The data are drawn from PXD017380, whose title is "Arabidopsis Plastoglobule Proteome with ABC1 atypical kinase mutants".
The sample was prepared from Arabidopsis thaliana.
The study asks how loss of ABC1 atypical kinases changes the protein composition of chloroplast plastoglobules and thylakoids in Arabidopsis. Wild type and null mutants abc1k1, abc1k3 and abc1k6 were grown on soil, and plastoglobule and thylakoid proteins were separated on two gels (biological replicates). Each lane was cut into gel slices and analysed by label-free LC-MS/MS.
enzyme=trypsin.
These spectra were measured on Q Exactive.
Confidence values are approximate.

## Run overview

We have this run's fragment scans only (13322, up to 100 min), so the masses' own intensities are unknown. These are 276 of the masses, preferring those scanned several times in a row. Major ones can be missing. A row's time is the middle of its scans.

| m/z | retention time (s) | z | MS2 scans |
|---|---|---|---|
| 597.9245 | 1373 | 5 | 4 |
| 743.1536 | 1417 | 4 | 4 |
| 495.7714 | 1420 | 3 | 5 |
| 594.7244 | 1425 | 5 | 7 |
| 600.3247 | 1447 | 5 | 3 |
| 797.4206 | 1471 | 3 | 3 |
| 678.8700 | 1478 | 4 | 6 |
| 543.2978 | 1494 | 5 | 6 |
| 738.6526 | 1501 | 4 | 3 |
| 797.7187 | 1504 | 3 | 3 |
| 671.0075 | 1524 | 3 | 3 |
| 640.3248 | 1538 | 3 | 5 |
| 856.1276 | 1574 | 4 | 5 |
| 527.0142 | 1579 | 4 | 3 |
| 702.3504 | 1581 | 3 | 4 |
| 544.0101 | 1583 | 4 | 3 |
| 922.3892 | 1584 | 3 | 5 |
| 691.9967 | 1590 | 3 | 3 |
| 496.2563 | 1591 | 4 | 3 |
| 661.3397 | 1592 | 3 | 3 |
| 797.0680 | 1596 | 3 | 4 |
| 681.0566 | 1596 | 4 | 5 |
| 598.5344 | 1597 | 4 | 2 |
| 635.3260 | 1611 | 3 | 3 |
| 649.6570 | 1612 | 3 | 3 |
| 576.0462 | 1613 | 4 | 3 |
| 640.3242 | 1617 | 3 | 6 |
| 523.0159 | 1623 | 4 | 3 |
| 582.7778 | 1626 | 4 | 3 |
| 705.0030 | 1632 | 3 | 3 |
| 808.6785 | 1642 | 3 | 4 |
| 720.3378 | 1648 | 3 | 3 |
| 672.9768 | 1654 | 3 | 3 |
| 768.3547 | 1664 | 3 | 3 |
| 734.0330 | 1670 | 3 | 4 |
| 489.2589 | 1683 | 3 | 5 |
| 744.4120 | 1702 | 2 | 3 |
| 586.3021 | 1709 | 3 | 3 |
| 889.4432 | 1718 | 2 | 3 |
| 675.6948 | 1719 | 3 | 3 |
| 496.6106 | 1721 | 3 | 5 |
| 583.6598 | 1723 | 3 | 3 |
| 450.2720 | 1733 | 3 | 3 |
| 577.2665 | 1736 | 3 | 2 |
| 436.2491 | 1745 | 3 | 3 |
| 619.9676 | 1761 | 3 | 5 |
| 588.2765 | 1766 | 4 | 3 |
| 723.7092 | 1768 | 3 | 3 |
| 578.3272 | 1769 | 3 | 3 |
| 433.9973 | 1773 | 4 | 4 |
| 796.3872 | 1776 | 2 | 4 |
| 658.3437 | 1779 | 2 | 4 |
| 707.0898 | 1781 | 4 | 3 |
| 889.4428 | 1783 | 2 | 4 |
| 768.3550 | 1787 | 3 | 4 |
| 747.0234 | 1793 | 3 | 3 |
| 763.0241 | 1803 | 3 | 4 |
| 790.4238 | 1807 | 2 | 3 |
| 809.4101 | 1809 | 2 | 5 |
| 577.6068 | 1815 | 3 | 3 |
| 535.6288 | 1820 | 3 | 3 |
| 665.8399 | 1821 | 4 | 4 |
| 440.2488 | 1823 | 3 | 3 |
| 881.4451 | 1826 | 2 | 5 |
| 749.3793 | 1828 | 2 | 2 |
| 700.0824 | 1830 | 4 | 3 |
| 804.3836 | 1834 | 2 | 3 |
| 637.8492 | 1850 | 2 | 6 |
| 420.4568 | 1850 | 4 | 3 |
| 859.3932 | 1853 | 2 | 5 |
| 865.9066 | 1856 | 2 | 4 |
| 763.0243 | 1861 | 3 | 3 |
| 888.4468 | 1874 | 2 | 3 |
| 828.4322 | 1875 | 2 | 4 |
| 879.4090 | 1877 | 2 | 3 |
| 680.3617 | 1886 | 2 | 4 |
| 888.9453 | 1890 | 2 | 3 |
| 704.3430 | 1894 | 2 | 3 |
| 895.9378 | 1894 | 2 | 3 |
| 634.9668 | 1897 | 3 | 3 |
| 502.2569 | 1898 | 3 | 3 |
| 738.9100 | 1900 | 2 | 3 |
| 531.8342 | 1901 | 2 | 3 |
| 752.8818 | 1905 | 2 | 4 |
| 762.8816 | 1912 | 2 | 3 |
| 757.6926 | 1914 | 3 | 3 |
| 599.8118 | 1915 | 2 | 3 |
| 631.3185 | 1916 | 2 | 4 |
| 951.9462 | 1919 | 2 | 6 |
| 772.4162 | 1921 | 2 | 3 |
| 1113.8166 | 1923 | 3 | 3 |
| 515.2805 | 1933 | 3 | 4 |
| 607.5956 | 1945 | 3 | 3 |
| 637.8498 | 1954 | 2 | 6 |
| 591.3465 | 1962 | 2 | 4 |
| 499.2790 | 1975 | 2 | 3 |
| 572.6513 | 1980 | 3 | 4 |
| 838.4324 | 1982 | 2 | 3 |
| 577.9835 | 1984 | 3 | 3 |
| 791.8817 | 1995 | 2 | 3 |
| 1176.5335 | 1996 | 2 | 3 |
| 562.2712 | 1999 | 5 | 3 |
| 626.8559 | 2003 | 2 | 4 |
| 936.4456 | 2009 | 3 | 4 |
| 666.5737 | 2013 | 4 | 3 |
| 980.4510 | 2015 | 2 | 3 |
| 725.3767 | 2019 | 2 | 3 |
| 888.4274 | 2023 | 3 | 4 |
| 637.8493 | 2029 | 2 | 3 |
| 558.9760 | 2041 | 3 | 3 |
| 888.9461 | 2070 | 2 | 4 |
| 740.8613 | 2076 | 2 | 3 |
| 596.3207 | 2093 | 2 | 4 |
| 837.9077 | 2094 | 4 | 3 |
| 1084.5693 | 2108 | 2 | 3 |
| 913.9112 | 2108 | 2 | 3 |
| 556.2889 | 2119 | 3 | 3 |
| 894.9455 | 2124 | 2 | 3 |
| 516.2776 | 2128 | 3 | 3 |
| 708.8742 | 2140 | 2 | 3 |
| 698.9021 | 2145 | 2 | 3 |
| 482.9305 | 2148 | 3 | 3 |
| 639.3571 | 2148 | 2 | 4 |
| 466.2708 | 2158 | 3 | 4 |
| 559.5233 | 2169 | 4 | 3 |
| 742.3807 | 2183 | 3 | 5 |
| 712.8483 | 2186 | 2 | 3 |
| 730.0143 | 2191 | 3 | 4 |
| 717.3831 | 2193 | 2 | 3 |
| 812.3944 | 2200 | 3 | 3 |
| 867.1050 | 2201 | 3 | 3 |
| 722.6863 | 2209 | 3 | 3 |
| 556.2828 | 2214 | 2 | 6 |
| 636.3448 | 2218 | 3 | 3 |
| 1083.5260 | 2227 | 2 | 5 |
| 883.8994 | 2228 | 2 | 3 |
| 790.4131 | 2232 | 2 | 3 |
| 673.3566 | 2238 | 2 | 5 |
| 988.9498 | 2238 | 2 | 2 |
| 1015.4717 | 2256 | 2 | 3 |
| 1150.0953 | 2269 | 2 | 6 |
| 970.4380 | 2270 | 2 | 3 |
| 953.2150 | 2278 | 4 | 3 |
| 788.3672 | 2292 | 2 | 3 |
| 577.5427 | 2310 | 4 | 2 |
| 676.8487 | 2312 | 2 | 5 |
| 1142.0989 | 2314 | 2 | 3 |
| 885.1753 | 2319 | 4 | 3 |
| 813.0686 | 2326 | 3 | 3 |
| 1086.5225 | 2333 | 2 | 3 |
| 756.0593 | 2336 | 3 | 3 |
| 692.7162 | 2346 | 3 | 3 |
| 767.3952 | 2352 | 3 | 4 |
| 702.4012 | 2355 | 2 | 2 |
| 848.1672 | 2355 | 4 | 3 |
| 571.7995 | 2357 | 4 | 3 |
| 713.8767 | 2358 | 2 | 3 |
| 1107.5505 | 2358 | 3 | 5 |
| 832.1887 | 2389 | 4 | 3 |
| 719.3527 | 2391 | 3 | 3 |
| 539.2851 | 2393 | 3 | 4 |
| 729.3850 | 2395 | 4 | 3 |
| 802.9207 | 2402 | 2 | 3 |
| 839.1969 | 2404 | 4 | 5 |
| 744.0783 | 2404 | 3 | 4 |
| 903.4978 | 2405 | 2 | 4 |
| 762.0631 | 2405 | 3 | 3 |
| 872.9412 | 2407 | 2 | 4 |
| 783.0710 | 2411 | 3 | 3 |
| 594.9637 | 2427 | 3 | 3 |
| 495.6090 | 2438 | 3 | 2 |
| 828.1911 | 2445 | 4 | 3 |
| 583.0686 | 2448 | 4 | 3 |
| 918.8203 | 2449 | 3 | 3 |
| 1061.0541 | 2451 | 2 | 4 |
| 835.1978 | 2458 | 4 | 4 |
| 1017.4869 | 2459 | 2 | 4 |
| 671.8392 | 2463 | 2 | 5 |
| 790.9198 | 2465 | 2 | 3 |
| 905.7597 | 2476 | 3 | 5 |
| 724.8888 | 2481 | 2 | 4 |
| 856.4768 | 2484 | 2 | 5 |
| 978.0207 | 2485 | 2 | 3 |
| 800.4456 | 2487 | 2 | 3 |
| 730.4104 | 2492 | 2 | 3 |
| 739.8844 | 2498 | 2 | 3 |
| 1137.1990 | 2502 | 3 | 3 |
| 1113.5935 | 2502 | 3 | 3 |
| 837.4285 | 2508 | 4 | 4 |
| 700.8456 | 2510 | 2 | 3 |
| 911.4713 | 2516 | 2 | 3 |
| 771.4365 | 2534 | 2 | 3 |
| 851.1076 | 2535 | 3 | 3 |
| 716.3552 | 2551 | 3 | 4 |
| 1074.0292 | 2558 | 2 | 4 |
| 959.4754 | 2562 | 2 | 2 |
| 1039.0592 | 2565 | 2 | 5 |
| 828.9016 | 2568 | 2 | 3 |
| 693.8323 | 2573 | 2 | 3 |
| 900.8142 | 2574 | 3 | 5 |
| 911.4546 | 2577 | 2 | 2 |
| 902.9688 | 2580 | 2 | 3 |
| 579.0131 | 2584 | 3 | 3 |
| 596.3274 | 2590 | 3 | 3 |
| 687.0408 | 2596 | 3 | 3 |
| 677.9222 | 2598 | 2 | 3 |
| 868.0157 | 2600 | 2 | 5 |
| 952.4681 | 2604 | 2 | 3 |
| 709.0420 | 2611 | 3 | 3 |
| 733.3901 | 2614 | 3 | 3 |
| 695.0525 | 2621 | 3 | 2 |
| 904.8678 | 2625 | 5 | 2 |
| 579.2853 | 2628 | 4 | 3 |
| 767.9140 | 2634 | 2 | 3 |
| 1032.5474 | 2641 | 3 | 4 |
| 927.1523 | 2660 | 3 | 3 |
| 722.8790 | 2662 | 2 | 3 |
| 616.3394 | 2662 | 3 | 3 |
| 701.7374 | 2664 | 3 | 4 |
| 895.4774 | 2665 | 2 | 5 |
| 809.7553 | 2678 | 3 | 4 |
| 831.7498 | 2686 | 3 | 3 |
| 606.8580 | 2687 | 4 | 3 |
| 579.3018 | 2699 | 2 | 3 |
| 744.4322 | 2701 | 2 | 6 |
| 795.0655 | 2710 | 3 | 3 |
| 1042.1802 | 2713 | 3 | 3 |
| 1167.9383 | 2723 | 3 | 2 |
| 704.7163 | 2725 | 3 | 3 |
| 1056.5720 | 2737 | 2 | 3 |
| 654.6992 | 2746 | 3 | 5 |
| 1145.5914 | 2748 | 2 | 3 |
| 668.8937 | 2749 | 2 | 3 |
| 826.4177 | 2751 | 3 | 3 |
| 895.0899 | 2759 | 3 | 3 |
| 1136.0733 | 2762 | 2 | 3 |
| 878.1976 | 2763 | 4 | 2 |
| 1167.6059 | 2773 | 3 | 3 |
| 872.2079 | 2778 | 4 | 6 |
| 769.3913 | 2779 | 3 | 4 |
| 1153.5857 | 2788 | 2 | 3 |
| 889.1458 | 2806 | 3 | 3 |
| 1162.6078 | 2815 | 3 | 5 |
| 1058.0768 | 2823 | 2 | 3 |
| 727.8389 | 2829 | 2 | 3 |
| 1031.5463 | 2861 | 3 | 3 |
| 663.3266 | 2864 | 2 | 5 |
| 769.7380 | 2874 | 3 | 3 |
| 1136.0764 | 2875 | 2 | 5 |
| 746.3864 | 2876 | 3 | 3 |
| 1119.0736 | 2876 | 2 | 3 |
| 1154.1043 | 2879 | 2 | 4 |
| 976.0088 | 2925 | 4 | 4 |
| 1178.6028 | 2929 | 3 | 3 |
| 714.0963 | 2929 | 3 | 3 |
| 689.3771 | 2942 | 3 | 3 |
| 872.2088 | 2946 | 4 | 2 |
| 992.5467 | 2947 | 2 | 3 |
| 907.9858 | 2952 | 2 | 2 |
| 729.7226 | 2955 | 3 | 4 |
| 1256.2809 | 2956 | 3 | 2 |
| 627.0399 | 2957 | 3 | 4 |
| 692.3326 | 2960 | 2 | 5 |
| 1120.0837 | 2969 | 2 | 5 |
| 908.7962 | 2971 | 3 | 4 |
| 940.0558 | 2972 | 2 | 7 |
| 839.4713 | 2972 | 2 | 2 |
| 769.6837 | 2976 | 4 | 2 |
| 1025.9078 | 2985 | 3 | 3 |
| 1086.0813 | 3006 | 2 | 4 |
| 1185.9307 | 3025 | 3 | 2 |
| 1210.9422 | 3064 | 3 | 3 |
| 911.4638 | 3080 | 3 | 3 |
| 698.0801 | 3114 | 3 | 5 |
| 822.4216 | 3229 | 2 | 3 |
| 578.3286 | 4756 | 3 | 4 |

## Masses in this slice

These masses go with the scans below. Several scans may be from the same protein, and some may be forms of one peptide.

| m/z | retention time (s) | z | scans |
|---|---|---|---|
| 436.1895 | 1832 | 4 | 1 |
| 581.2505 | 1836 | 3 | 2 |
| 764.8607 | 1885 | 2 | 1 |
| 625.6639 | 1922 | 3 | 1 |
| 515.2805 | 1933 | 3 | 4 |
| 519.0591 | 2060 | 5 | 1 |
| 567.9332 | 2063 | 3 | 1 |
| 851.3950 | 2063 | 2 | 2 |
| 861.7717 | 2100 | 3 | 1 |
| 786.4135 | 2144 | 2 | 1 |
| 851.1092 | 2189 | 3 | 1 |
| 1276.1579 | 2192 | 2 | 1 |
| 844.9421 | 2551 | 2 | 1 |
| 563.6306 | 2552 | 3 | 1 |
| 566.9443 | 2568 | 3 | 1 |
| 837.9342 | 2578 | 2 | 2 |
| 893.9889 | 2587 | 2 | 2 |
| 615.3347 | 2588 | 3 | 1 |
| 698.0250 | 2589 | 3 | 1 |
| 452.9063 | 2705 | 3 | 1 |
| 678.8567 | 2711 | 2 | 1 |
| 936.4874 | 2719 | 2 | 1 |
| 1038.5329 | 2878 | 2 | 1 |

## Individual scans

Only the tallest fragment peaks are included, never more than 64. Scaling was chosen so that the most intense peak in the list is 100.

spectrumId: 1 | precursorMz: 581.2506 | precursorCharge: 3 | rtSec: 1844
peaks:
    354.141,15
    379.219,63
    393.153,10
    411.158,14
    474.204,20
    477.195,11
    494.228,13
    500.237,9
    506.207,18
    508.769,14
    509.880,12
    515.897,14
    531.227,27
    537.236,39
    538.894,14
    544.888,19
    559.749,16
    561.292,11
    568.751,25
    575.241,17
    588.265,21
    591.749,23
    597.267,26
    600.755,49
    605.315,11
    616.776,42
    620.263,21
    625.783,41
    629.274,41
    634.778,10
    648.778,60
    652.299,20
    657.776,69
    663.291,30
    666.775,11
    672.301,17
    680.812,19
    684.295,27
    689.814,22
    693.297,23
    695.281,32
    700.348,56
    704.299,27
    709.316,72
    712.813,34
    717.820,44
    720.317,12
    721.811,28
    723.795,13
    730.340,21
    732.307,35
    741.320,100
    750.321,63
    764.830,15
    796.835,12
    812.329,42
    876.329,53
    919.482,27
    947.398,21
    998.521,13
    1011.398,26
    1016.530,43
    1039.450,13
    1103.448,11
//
Labelled peaks: none made
Putative IDs: no confident match

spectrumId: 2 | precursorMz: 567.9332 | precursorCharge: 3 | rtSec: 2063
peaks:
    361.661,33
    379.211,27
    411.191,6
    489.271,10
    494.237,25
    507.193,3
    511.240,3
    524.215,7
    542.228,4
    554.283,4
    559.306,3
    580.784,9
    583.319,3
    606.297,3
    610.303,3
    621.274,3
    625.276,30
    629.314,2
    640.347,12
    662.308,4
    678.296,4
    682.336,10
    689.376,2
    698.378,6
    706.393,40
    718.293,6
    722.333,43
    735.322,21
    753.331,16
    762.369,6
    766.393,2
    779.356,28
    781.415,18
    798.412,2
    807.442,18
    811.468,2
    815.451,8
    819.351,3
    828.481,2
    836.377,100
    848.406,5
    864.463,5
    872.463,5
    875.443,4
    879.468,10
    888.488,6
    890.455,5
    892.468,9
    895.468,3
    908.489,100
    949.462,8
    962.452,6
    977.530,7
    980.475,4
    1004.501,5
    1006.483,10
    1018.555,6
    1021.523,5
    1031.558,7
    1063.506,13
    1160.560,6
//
Labelled peaks: 379.211 [y3], 494.237 [y4], 580.784 [y12²⁺], 621.274 [b9-H2O], 625.276 [y5], 678.296 [b10-H2O], 722.333 [y6], 735.322 [b11-H2O], 753.331 [b11], 779.356 [y7], 819.351 [y8-NH3], 836.377 [y8], 848.406 [b12-H2O], 949.462 [y9], 962.452 [b14-H2O], 1006.483 [y10], 1063.506 [y11], 1160.560 [y12]
Putative IDs:
1. GGQGGAGGPGGLGGPMDFGR (99%)
Protein: ATP-dependent zinc metalloprotease FTSH 5, chloroplastic (FTSH5, Q9FH02)

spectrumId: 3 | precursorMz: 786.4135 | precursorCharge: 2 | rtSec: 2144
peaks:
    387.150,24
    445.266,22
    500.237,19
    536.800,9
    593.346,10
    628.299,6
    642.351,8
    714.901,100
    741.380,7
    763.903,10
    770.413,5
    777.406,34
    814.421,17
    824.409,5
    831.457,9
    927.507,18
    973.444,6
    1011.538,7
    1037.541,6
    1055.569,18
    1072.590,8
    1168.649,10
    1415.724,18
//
Labelled peaks: 387.150 [b4], 445.266 [y3], 500.237 [b5], 536.800 [y9²⁺], 593.346 [y10²⁺], 628.299 [b6], 714.901 [y13²⁺], 741.380 [b7], 777.406 [precursor-H2O²⁺], 814.421 [y7-NH3], 824.409 [b8-H2O], 831.457 [y7], 927.507 [y8-NH3], 1055.569 [y9-NH3], 1072.590 [y9], 1168.649 [y10-NH3]
Putative IDs:
1. (fo)-DGSVLQLTAVDNRR (40%)
2. other (60%)
Protein: ATP-dependent zinc metalloprotease FTSH 5, chloroplastic (FTSH5, Q9FH02), if the peptide is right

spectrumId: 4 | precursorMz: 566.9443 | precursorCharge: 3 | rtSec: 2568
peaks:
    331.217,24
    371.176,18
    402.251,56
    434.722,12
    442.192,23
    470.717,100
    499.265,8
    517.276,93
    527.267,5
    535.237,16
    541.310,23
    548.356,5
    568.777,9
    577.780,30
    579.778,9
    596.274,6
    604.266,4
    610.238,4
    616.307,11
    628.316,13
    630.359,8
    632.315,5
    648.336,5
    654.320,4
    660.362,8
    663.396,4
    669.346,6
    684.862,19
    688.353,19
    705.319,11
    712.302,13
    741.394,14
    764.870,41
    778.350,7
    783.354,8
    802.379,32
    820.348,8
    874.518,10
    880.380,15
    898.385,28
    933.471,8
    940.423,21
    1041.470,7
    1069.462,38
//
Labelled peaks: 331.217 [y3], 371.176 [PC(cam)I internal], 402.251 [y4], 499.265 [y5-H2O], 517.276 [y5], 579.778 [y10²⁺], 630.359 [y6], 660.362 [a6], 688.353 [b6], 741.394 [y7-H2O], 880.380 [y8-H2O], 898.385 [y8], 940.423 [b8], 1041.470 [a9], 1069.462 [b9]
Putative IDs:
1. APC(cam)IVFIDEIDAVGR with an aluminium ion in place of three protons (+23.958 Da) (unlocalised) (90%)
Protein: ATP-dependent zinc metalloprotease FTSH 5, chloroplastic (FTSH5, Q9FH02) (or a close relative)

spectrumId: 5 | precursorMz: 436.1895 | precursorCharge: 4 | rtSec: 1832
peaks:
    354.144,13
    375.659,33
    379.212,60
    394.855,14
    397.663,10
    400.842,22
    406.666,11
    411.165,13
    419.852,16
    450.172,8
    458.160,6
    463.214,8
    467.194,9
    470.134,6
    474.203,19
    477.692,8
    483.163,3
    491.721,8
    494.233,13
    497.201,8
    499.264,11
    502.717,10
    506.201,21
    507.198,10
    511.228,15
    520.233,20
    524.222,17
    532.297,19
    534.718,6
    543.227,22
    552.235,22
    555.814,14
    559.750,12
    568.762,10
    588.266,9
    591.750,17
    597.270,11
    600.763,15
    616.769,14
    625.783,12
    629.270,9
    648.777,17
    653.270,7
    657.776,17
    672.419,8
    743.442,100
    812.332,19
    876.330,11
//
Labelled peaks: 379.212 [y3], 411.165 [b6-NH3], 520.233 [y11-CH4SO²⁺], 524.222 [b8-H2O], 543.227 [y11-H2O²⁺], 552.235 [y11²⁺], 568.762 [y12-CH4SO²⁺], 591.750 [y12-H2O²⁺], 597.270 [y13-CH4SO²⁺], 600.763 [y12²⁺], 625.783 [y14-CH4SO²⁺], 629.270 [y13²⁺], 648.777 [y14-H2O²⁺], 657.776 [y14²⁺], 812.332 [y8-CH4SO], 876.330 [y8]
Putative IDs:
1. GGQGGAGGPGGLGGPM(ox)DFGR with an aluminium ion in place of three protons (+23.958 Da); the site is not settled (35%)
2. other (65%)
Protein: ATP-dependent zinc metalloprotease FTSH 5, chloroplastic (FTSH5, Q9FH02), if the peptide is right

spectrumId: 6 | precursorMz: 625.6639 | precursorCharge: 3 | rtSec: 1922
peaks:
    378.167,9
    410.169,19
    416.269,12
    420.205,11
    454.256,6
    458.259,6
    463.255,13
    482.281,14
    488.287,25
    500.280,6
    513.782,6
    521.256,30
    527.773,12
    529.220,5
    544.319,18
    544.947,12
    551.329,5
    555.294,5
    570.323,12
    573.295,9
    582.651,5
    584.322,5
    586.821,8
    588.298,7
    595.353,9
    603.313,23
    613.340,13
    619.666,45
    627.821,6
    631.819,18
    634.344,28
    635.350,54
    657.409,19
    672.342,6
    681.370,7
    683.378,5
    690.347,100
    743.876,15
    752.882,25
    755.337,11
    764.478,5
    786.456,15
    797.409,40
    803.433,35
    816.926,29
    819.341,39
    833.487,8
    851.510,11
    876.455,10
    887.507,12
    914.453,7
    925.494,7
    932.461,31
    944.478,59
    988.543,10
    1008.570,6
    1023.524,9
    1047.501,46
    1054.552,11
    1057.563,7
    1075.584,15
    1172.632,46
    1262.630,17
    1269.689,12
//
Labelled peaks: 463.255 [b8-H2O²⁺], 488.287 [y4], 500.280 [b4], 527.773 [b9-H2O²⁺], 582.651 [y15³⁺], 584.322 [b10-H2O²⁺], 588.298 [y10²⁺], 595.353 [b5-H2O], 603.313 [y5], 619.666 [precursor-H2O³⁺], 631.819 [y11²⁺], 672.342 [y6-H2O], 690.347 [y6], 743.876 [y13-H2O²⁺], 752.882 [y13²⁺], 803.433 [y7], 816.926 [y14²⁺], 914.453 [y8-H2O], 925.494 [b8-H2O], 1047.501 [y9], 1054.552 [b9-H2O], 1262.630 [y11]
Putative IDs:
1. ELKEISKDEISDALER (99%)
Protein: ATP-dependent zinc metalloprotease FTSH 5, chloroplastic (FTSH5, Q9FH02) (or a close relative)
Probable second peptide in the scan: M(ox)KEGQNDIFYITGESK, charge 3, m/z 625.97; its peaks: 521.256 [y5], 634.344 [y6], 797.409 [y7], 944.478 [y8], 1057.563 [y9]

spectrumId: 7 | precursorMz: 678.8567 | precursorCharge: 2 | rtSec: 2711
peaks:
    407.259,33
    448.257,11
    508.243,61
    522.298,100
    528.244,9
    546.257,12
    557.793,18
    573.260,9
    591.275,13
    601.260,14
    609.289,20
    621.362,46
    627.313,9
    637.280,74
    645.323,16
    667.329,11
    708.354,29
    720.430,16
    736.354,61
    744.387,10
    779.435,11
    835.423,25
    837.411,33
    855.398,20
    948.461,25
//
Labelled peaks: 407.259 [y3], 508.243 [b4], 522.298 [y4], 609.289 [a5], 621.362 [y5], 637.280 [b5], 708.354 [a6], 720.430 [y6], 736.354 [b6], 835.423 [b7]
Putative IDs:
1. LELQEVVDFLK and an aluminium ion in place of three protons (+23.958 Da), position not fixed by the fragments (90%)
Protein: ATP-dependent zinc metalloprotease FTSH 5, chloroplastic (FTSH5, Q9FH02) (or a close relative)

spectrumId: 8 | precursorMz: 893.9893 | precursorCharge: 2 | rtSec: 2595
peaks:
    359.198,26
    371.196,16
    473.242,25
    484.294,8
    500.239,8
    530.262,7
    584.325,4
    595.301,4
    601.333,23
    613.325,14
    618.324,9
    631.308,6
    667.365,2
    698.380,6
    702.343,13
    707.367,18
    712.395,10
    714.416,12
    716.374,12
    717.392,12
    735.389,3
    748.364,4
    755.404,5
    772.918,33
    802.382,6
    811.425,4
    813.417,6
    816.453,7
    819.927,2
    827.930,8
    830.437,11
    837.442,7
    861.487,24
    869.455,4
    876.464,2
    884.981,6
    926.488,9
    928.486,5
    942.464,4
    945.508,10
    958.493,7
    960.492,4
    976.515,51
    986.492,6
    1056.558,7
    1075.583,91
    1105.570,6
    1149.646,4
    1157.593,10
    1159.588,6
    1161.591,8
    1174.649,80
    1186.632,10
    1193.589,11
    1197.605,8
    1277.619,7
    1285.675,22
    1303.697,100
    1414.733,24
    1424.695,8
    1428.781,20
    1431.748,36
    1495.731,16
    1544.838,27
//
Labelled peaks: 359.198 [y3], 371.196 [ELQ internal], 473.242 [y4], 500.239 [ELQE internal], 595.301 [b5-H2O], 601.333 [y5], 613.325 [b5], 707.367 [y12-H2O²⁺], 712.395 [b6], 714.416 [y6], 716.374 [y12²⁺], 772.918 [y13²⁺], 837.442 [y14²⁺], 861.487 [y7], 884.981 [precursor-H2O²⁺], 926.488 [b8], 958.493 [y8-H2O], 976.515 [y8], 1075.583 [y9], 1174.649 [y10], 1186.632 [b10], 1285.675 [y11-H2O], 1303.697 [y11], 1414.733 [y12-NH3], 1428.781 [b12], 1431.748 [y12], 1544.838 [y13]
Putative IDs:
1. LELQEVVDFLKNPDK (99%)
Protein: ATP-dependent zinc metalloprotease FTSH 5, chloroplastic (FTSH5, Q9FH02) (or a close relative)

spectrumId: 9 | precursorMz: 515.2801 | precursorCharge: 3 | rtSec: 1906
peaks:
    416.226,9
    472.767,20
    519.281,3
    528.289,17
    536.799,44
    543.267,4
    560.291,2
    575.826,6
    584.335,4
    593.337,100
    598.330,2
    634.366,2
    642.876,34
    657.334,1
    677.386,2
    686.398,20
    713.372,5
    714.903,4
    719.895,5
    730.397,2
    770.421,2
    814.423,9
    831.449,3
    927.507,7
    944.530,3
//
Labelled peaks: 416.226 [y7²⁺], 472.767 [y8²⁺], 528.289 [y9-NH3²⁺], 536.799 [y9²⁺], 543.267 [y4-NH3], 560.291 [y4], 584.335 [y10-H2O²⁺], 593.337 [y10²⁺], 634.366 [y11-NH3²⁺], 642.876 [y11²⁺], 677.386 [y12-H2O²⁺], 686.398 [y12²⁺], 714.903 [y13²⁺], 730.397 [y6], 814.423 [b8], 831.449 [y7], 927.507 [y8-NH3], 944.530 [y8]
Putative IDs:
1. DGSVLQLTAVDNRR (99%)
Protein: ATP-dependent zinc metalloprotease FTSH 5, chloroplastic (FTSH5, Q9FH02)

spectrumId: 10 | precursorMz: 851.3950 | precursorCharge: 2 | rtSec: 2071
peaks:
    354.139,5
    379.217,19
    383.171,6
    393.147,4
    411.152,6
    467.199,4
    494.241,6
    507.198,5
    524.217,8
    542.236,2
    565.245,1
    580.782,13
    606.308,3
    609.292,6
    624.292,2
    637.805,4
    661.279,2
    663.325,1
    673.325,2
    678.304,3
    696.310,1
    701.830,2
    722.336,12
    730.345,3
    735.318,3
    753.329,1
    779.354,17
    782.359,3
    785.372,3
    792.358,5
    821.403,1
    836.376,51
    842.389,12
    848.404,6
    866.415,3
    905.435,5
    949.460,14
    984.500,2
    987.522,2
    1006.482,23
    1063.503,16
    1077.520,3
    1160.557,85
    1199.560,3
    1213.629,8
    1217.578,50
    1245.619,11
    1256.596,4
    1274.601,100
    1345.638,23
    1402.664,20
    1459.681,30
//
The same neutral mass as scan 2, at another charge and at about the same time. Recurring here: that scan's y6, y7, y8, y9, y10, y11, y12 and y12²⁺.
Labelled peaks: 467.199 [b7-H2O], 494.241 [y4], 542.236 [b8], 580.782 [y12²⁺], 609.292 [y13²⁺], 637.805 [y14²⁺], 673.325 [y15²⁺], 678.304 [b10-H2O], 696.310 [b10], 701.830 [y16²⁺], 722.336 [y6], 730.345 [y17²⁺], 735.318 [b11-H2O], 753.329 [b11], 779.354 [y7], 785.372 [y18-H2O²⁺], 836.376 [y8], 842.389 [precursor-H2O²⁺], 848.404 [b12-H2O], 866.415 [b12], 905.435 [b13-H2O], 949.460 [y9], 1006.482 [y10], 1063.503 [y11], 1077.520 [b15], 1160.557 [y12], 1199.560 [y13-H2O], 1217.578 [y13], 1256.596 [y14-H2O], 1274.601 [y14], 1345.638 [y15], 1402.664 [y16], 1459.681 [y17]
Putative IDs:
1. GGQGGAGGPGGLGGPMDFGR (99%)
Protein: ATP-dependent zinc metalloprotease FTSH 5, chloroplastic (FTSH5, Q9FH02)

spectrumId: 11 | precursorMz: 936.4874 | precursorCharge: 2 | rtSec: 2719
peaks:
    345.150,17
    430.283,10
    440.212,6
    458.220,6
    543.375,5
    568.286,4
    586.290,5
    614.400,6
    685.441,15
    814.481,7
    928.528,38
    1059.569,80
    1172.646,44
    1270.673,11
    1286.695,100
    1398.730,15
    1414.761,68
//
Labelled peaks: 345.150 [b4], 430.283 [y4], 440.212 [b5-H2O], 458.220 [b5], 543.375 [y5], 568.286 [b6-H2O], 586.290 [b6], 614.400 [y6], 685.441 [y7], 814.481 [y8], 928.528 [y9], 1059.569 [y10], 1172.646 [y11], 1286.695 [y12], 1414.761 [y13]
Putative IDs:
1. TGADLQNLMNEAAILAAR (99%)
Protein: ATP-dependent zinc metalloprotease FTSH 5, chloroplastic (FTSH5, Q9FH02) (or a close relative)

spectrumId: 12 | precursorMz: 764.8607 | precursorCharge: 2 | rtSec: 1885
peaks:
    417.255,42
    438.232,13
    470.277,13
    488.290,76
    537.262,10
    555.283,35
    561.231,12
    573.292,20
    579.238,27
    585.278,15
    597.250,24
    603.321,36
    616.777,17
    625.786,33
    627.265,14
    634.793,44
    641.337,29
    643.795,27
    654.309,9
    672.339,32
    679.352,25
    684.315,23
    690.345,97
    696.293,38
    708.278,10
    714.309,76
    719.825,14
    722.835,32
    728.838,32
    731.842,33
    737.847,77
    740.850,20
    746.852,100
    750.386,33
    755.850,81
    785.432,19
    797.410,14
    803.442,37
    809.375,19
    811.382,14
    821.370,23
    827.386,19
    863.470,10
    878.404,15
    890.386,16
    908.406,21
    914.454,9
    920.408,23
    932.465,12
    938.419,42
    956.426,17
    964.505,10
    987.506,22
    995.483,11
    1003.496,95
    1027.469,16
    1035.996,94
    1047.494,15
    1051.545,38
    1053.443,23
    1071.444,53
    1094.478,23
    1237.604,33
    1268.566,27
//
Labelled peaks: 470.277 [y4-H2O], 488.290 [y4], 555.283 [b5-H2O], 573.292 [b5], 627.265 [y5], 634.793 [y11-H2O²⁺], 643.795 [y11²⁺], 684.315 [b6-H2O], 696.293 [y6-H2O], 714.309 [y6], 755.850 [precursor-H2O²⁺], 797.410 [b7-H2O], 809.375 [y7-H2O], 827.386 [y7], 938.419 [y8-H2O], 956.426 [y8], 1053.443 [y9-H2O], 1071.444 [y9], 1094.478 [b10-H2O], 1268.566 [y11-H2O]
Putative IDs:
1. EISKDEISDALER + an aluminium ion in place of three protons (+23.958 Da) (site open) (90%)
Protein: ATP-dependent zinc metalloprotease FTSH 5, chloroplastic (FTSH5, Q9FH02) (or a close relative)

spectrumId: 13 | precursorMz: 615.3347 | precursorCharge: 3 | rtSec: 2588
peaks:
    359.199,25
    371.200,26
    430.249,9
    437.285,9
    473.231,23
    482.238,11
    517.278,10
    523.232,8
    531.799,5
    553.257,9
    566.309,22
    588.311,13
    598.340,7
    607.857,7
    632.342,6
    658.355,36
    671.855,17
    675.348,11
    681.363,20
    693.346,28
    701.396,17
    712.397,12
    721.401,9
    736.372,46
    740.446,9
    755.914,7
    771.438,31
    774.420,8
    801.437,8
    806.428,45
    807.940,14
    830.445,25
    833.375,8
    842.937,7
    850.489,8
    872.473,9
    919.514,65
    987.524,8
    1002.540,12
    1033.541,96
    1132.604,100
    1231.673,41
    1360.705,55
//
Compared with scan 8, this peptide measures about 57.02 Da heavier. Shared peaks include scan 8's b6, y3 and y4. Shifted by that mass: that scan's y5 to 658.355, y6 to 771.438, y8 to 1033.541, y9 to 1132.604, y10 to 1231.673.
Labelled peaks: 359.199 [y3], 473.231 [y4], 517.278 [y8²⁺], 658.355 [y5], 671.855 [y11-H2O²⁺], 712.397 [b6], 736.372 [y12-NH3²⁺], 771.438 [y6], 801.437 [y13²⁺], 1033.541 [y8], 1132.604 [y9], 1231.673 [y10], 1360.705 [y11]
Putative IDs:
1. LELQEVVDFLK(cam)NPDK (90%)
Protein: ATP-dependent zinc metalloprotease FTSH 5, chloroplastic (FTSH5, Q9FH02) (or a close relative)

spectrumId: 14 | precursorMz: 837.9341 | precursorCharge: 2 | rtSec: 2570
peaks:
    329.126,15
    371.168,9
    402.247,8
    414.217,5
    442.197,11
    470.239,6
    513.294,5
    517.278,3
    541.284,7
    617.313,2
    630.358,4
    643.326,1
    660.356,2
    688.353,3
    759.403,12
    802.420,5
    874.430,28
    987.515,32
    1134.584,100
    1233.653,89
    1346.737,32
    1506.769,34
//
Against scan 4, the neutral mass is about 23.96 Da lighter. Recurring here: scan 4's b6, y4, y5 and y6. Shifted by that mass: that scan's y8 to 874.430.
Labelled peaks: 329.126 [b3], 402.247 [y4], 517.278 [y5], 541.284 [b5], 617.313 [PC(cam)IVF internal], 630.358 [y6], 660.356 [a6], 688.353 [b6], 759.403 [y7], 802.420 [y14²⁺], 874.430 [y8], 987.515 [y9], 1134.584 [y10], 1233.653 [y11], 1346.737 [y12], 1506.769 [y13]
Putative IDs:
1. APC(cam)IVFIDEIDAVGR (99%)
Protein: ATP-dependent zinc metalloprotease FTSH 5, chloroplastic (FTSH5, Q9FH02) (or a close relative)

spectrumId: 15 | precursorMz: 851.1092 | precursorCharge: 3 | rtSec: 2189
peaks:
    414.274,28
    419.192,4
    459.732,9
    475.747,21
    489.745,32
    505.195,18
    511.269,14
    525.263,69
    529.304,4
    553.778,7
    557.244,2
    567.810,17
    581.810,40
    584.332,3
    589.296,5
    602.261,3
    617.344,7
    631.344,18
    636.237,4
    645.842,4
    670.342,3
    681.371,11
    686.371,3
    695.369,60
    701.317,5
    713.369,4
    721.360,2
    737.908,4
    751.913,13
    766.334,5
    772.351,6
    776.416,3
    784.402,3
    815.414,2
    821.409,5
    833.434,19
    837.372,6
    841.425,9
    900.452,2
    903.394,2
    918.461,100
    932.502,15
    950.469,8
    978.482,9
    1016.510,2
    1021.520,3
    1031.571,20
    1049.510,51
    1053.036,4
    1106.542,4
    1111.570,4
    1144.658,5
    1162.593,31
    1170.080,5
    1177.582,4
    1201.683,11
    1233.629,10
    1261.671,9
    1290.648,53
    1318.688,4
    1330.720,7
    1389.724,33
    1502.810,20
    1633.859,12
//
Labelled peaks: 414.274 [y4], 459.732 [y8²⁺], 489.745 [b9²⁺], 505.195 [PEYD internal], 525.263 [b10²⁺], 529.304 [y5], 581.810 [b11²⁺], 631.344 [b12²⁺], 686.371 [b14-H2O²⁺], 695.369 [b14²⁺], 701.317 [PEYDPV internal], 713.369 [b6], 751.913 [b15²⁺], 784.402 [b7], 821.409 [y7], 841.425 [b8], 900.452 [y8-H2O], 918.461 [y8], 978.482 [b9], 1021.520 [a10], 1049.510 [b10], 1053.036 [y20²⁺], 1162.593 [b11], 1170.080 [y22²⁺], 1233.629 [y11], 1261.671 [b12], 1290.648 [y12], 1318.688 [b13], 1389.724 [b14], 1502.810 [b15], 1633.859 [b16]
Putative IDs:
1. LVAYHEAGHALVGALMPEYDPVAK (99%)
Protein: ATP-dependent zinc metalloprotease FTSH 5, chloroplastic (FTSH5, Q9FH02) (or a close relative)

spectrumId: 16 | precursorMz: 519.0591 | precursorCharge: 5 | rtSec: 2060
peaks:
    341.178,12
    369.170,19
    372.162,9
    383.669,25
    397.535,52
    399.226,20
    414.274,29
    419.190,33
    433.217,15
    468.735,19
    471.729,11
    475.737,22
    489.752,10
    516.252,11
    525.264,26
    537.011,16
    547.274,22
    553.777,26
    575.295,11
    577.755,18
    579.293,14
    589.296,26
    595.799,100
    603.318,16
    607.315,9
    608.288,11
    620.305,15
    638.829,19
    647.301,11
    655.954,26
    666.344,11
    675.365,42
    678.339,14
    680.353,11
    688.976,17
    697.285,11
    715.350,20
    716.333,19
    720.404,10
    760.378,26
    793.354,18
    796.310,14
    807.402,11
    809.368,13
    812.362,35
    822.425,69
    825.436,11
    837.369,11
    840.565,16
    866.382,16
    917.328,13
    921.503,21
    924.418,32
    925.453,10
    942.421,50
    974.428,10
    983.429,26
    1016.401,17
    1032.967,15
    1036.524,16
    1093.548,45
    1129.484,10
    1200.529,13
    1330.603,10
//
Labelled peaks: 414.274 [y4], 489.752 [b9²⁺], 516.252 [b10-H2O²⁺], 525.264 [b10²⁺], 680.353 [b19³⁺], 715.350 [y13²⁺], 716.333 [y6], 807.402 [y15²⁺], 825.436 [b16²⁺], 924.418 [y8-H2O], 942.421 [y8], 1330.603 [y12]
Putative IDs:
1. LVAYHEAGHALVGALM(ox)PEYDPVAK with an aluminium ion in place of three protons (+23.958 Da) (unlocalised) (40%)
2. other (60%)
Protein: ATP-dependent zinc metalloprotease FTSH 5, chloroplastic (FTSH5, Q9FH02) (or a close relative), if the peptide is right

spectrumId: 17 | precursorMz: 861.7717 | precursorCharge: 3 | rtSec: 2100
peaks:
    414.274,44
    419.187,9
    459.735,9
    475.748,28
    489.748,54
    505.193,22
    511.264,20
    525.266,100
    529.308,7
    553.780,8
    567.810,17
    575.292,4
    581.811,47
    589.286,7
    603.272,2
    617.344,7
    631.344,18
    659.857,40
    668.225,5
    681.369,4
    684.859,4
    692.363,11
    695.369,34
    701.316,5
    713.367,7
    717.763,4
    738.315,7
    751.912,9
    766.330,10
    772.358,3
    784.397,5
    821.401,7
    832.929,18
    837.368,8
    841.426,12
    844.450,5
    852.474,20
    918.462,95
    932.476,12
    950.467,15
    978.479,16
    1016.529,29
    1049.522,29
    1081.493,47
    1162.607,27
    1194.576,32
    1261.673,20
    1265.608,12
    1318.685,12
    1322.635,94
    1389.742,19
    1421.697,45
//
Against scan 15, this peptide measures about 31.99 Da heavier. Recurring here: scan 15's b14, b14²⁺, b15²⁺, y4, y5, y7, y8 and y8²⁺. Shifted by that mass: scan 15's y11 to 1265.608, y12 to 1322.635.
Labelled peaks: 414.274 [y4], 459.735 [y8²⁺], 489.748 [b9²⁺], 505.193 [PEYD internal], 525.266 [b10²⁺], 529.308 [y5], 581.811 [b11²⁺], 589.286 [y10-NH3²⁺], 631.344 [b12²⁺], 659.857 [b13²⁺], 692.363 [y6], 695.369 [b14²⁺], 701.316 [PEYDPV internal], 713.367 [b6], 751.912 [b15²⁺], 784.397 [b7], 821.401 [y7], 841.426 [b8], 918.462 [y8], 978.479 [b9], 1049.522 [b10], 1081.493 [y9], 1162.607 [b11], 1194.576 [y10], 1261.673 [b12], 1265.608 [y11], 1318.685 [b13], 1322.635 [y12], 1389.742 [b14], 1421.697 [y13]
Putative IDs:
1. LVAYHEAGHALVGALM(diox)PEYDPVAK (90%)
Protein: ATP-dependent zinc metalloprotease FTSH 5, chloroplastic (FTSH5, Q9FH02) (or a close relative)

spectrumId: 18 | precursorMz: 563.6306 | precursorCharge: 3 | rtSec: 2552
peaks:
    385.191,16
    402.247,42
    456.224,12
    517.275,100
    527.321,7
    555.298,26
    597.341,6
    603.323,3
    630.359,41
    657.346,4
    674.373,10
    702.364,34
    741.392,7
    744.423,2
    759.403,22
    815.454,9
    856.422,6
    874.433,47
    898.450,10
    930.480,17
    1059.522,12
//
Compared with scan 14, this peptide measures about 14.02 Da heavier. Shared peaks include that scan's y4, y5, y6, y7 and y8. Shifted by that mass: scan 14's b5 to 555.298, b6 to 702.364.
Labelled peaks: 385.191 [PC(pam)I internal], 402.247 [y4], 517.275 [y5], 555.298 [b5], 630.359 [y6], 674.373 [a6], 702.364 [b6], 741.392 [y7-H2O], 759.403 [y7], 815.454 [b7], 856.422 [y8-H2O], 874.433 [y8], 930.480 [b8], 1059.522 [b9]
Putative IDs:
1. APC(pam)IVFIDEIDAVGR (65%)
2. other (35%)
Protein: ATP-dependent zinc metalloprotease FTSH 5, chloroplastic (FTSH5, Q9FH02) (or a close relative), if the peptide is right

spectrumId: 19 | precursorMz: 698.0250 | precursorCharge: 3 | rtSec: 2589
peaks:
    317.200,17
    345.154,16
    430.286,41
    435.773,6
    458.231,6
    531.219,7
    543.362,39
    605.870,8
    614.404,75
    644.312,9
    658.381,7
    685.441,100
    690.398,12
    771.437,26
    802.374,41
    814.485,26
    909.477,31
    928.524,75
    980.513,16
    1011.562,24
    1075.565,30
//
Compared with scan 11, the neutral mass is about 220.09 Da heavier. The peaks in common include scan 11's y5, y6, y7, y8 and y9.
Labelled peaks: 345.154 [b4-H2O], 531.219 [b6-H2O], 543.362 [y5], 614.404 [y6], 644.312 [b7-H2O], 685.441 [y7], 814.485 [y8], 928.524 [y9], 1011.562 [y10-CH4SO], 1075.565 [y10]
Putative IDs:
1. GFTGADLQNLM(ox)NEAAILAAR (90%)
Protein: ATP-dependent zinc metalloprotease FTSH 5, chloroplastic (FTSH5, Q9FH02) (or a close relative)

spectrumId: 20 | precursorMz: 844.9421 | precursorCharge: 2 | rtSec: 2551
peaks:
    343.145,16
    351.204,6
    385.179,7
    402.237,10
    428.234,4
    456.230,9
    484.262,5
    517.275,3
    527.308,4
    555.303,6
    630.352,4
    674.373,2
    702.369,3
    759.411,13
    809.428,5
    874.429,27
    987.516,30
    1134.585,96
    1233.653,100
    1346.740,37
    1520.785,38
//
Against scan 14, this peptide measures about 14.02 Da heavier. Shared peaks include that scan's y5, y7, y8, y9, y10, y11 and y12. Moved by the same mass, divided by the ion's charge: scan 14's b3 to 343.145, b5 to 555.303, b6 to 702.369, y13 to 1520.785, y14²⁺ to 809.428.
Labelled peaks: 343.145 [b3], 428.234 [a4], 456.230 [b4], 484.262 [PC(pam)IV internal], 517.275 [y5], 527.308 [a5], 555.303 [b5], 674.373 [a6], 702.369 [b6], 759.411 [y7], 809.428 [y14²⁺], 874.429 [y8], 987.516 [y9], 1134.585 [y10], 1233.653 [y11], 1346.740 [y12], 1520.785 [y13]
Putative IDs:
1. APC(pam)IVFIDEIDAVGR (90%)
Protein: ATP-dependent zinc metalloprotease FTSH 5, chloroplastic (FTSH5, Q9FH02) (or a close relative)

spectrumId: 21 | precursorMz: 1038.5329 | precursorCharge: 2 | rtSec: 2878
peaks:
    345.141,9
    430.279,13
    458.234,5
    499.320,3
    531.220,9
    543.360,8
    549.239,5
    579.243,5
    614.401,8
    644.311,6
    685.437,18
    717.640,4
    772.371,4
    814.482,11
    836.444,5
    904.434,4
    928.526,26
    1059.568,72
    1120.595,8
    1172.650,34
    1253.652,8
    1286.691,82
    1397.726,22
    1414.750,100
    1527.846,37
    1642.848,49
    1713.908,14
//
Compared with scan 19, this peptide measures about 16.00 Da lighter. The peaks in common include that scan's y5, y6, y7, y8 and y9. Shifted by that mass: that scan's y10 to 1059.568.
Labelled peaks: 345.141 [TGAD internal], 430.279 [y4], 531.220 [b6-H2O], 543.360 [y5], 549.239 [b6], 614.401 [y6], 644.311 [b7-H2O], 685.437 [y7], 772.371 [b8-H2O], 814.482 [y8], 928.526 [y9], 1059.568 [y10], 1172.650 [y11], 1286.691 [y12], 1397.726 [y13-NH3], 1414.750 [y13], 1527.846 [y14], 1642.848 [y15], 1713.908 [y16]
Putative IDs:
1. GFTGADLQNLMNEAAILAAR (99%)
Protein: ATP-dependent zinc metalloprotease FTSH 5, chloroplastic (FTSH5, Q9FH02) (or a close relative)

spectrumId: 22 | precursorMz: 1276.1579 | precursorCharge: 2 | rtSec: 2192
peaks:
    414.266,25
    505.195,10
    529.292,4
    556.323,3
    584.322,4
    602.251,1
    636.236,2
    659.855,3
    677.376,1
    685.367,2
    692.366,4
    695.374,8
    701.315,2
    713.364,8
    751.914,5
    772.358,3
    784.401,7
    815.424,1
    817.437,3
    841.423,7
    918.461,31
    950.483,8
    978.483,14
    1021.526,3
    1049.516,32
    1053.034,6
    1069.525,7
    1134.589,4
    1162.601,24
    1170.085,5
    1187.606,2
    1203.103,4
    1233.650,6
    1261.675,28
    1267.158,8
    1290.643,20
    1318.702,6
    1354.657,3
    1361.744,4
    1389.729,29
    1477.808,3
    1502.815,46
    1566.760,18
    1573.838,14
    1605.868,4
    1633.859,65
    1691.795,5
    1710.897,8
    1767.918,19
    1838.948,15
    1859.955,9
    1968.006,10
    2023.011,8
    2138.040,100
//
The same neutral mass as scan 15, at another charge and at about the same time. Shared peaks include scan 15's b14²⁺, b15, b15²⁺, b16, y8, y12, y20²⁺ and y22²⁺.
Labelled peaks: 505.195 [PEYD internal], 556.323 [a5], 584.322 [b5], 602.251 [PEYDP internal], 659.855 [b13²⁺], 685.367 [a6], 692.366 [y6], 695.374 [b14²⁺], 701.315 [PEYDPV internal], 713.364 [b6], 751.914 [b15²⁺], 784.401 [b7], 817.437 [b16²⁺], 841.423 [b8], 918.461 [y8], 950.483 [a9], 978.483 [b9], 1021.526 [a10], 1049.516 [b10], 1053.034 [y20²⁺], 1069.525 [b20²⁺], 1162.601 [b11], 1170.085 [y22²⁺], 1203.103 [b23²⁺], 1261.675 [b12], 1267.158 [precursor-H2O²⁺], 1290.643 [y12], 1318.702 [b13], 1361.744 [a14], 1389.729 [b14], 1502.815 [b15], 1573.838 [y15], 1605.868 [a16], 1633.859 [b16], 1710.897 [y16], 1767.918 [y17], 1838.948 [y18], 1859.955 [b18], 1968.006 [y19], 2023.011 [b19], 2138.040 [b20]
Putative IDs:
1. LVAYHEAGHALVGALMPEYDPVAK (99%)
Protein: ATP-dependent zinc metalloprotease FTSH 5, chloroplastic (FTSH5, Q9FH02) (or a close relative)

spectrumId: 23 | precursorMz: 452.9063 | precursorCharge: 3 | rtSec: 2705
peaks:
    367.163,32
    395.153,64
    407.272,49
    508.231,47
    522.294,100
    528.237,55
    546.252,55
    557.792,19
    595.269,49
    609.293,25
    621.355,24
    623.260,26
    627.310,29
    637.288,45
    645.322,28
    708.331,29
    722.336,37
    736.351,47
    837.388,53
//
Same neutral mass as scan 7, in a different charge state and at about the same time. Recurring here: scan 7's b4, b5, b6, y4 and y5.
Labelled peaks: 395.153 [E(al)LQ internal], 407.272 [y3], 508.231 [b4], 522.294 [y4], 621.355 [y5], 637.288 [b5], 736.351 [b6]
Putative IDs:
1. LELQEVVDFLK and an aluminium ion in place of three protons (+23.958 Da), position not fixed by the fragments (90%)
Protein: ATP-dependent zinc metalloprotease FTSH 5, chloroplastic (FTSH5, Q9FH02) (or a close relative)

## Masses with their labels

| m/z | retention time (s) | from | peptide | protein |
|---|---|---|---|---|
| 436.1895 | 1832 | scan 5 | GGQGGAGGPGGLGGPM(ox)DFGR with an aluminium ion in place of three protons (+23.958 Da) (unlocalised) (only a guess) | FTSH5, if the peptide is right |
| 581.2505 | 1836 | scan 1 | not assigned | - |
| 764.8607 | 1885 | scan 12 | EISKDEISDALER with an aluminium ion in place of three protons (+23.958 Da) (unlocalised) | FTSH5 (or a close relative) |
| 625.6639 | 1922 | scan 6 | ELKEISKDEISDALER | FTSH5 (or a close relative) |
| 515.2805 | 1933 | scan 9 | DGSVLQLTAVDNRR | FTSH5 |
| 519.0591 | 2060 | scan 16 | LVAYHEAGHALVGALM(ox)PEYDPVAK + an aluminium ion in place of three protons (+23.958 Da) (site open) (only a guess) | FTSH5 (or a close relative), if the peptide is right |
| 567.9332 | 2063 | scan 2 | GGQGGAGGPGGLGGPMDFGR | FTSH5 |
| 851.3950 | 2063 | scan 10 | GGQGGAGGPGGLGGPMDFGR | FTSH5 |
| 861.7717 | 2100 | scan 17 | LVAYHEAGHALVGALM(diox)PEYDPVAK | FTSH5 (or a close relative) |
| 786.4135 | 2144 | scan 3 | (fo)-DGSVLQLTAVDNRR (only a guess) | FTSH5, if the peptide is right |
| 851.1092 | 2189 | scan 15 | LVAYHEAGHALVGALMPEYDPVAK | FTSH5 (or a close relative) |
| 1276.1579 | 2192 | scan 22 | LVAYHEAGHALVGALMPEYDPVAK | FTSH5 (or a close relative) |
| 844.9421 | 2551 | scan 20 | APC(pam)IVFIDEIDAVGR | FTSH5 (or a close relative) |
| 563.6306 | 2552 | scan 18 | APC(pam)IVFIDEIDAVGR (uncertain) | FTSH5 (or a close relative), if the peptide is right |
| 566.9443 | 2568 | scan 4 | APC(cam)IVFIDEIDAVGR plus an aluminium ion in place of three protons (+23.958 Da), site not determined | FTSH5 (or a close relative) |
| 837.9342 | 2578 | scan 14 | APC(cam)IVFIDEIDAVGR | FTSH5 (or a close relative) |
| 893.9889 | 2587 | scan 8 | LELQEVVDFLKNPDK | FTSH5 (or a close relative) |
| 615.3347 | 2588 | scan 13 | LELQEVVDFLK(cam)NPDK | FTSH5 (or a close relative) |
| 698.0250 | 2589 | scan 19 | GFTGADLQNLM(ox)NEAAILAAR | FTSH5 (or a close relative) |
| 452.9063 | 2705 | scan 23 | LELQEVVDFLK with an aluminium ion in place of three protons (+23.958 Da) (unlocalised) | FTSH5 (or a close relative) |
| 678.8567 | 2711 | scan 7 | LELQEVVDFLK and an aluminium ion in place of three protons (+23.958 Da), position not fixed by the fragments | FTSH5 (or a close relative) |
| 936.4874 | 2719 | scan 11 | TGADLQNLMNEAAILAAR | FTSH5 (or a close relative) |
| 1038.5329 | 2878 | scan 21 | GFTGADLQNLMNEAAILAAR | FTSH5 (or a close relative) |

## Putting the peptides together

- Scans 2, 4, 6, 7, 8, 9, 10, 11, 12, 13, 14, 15, 17, 19, 20, 21, 22 and 23: 10 peptides of ATP-dependent zinc metalloprotease FTSH 5, chloroplastic (FTSH5, Q9FH02). These scans cover residues 146-159, 215-234, 260-274, 342-356, 453-472, 474-489 and 508-531 of its 704 residues. 8 of the peptides could also come from a close relative. Scans 3, 5, 16 and 18 may belong here too.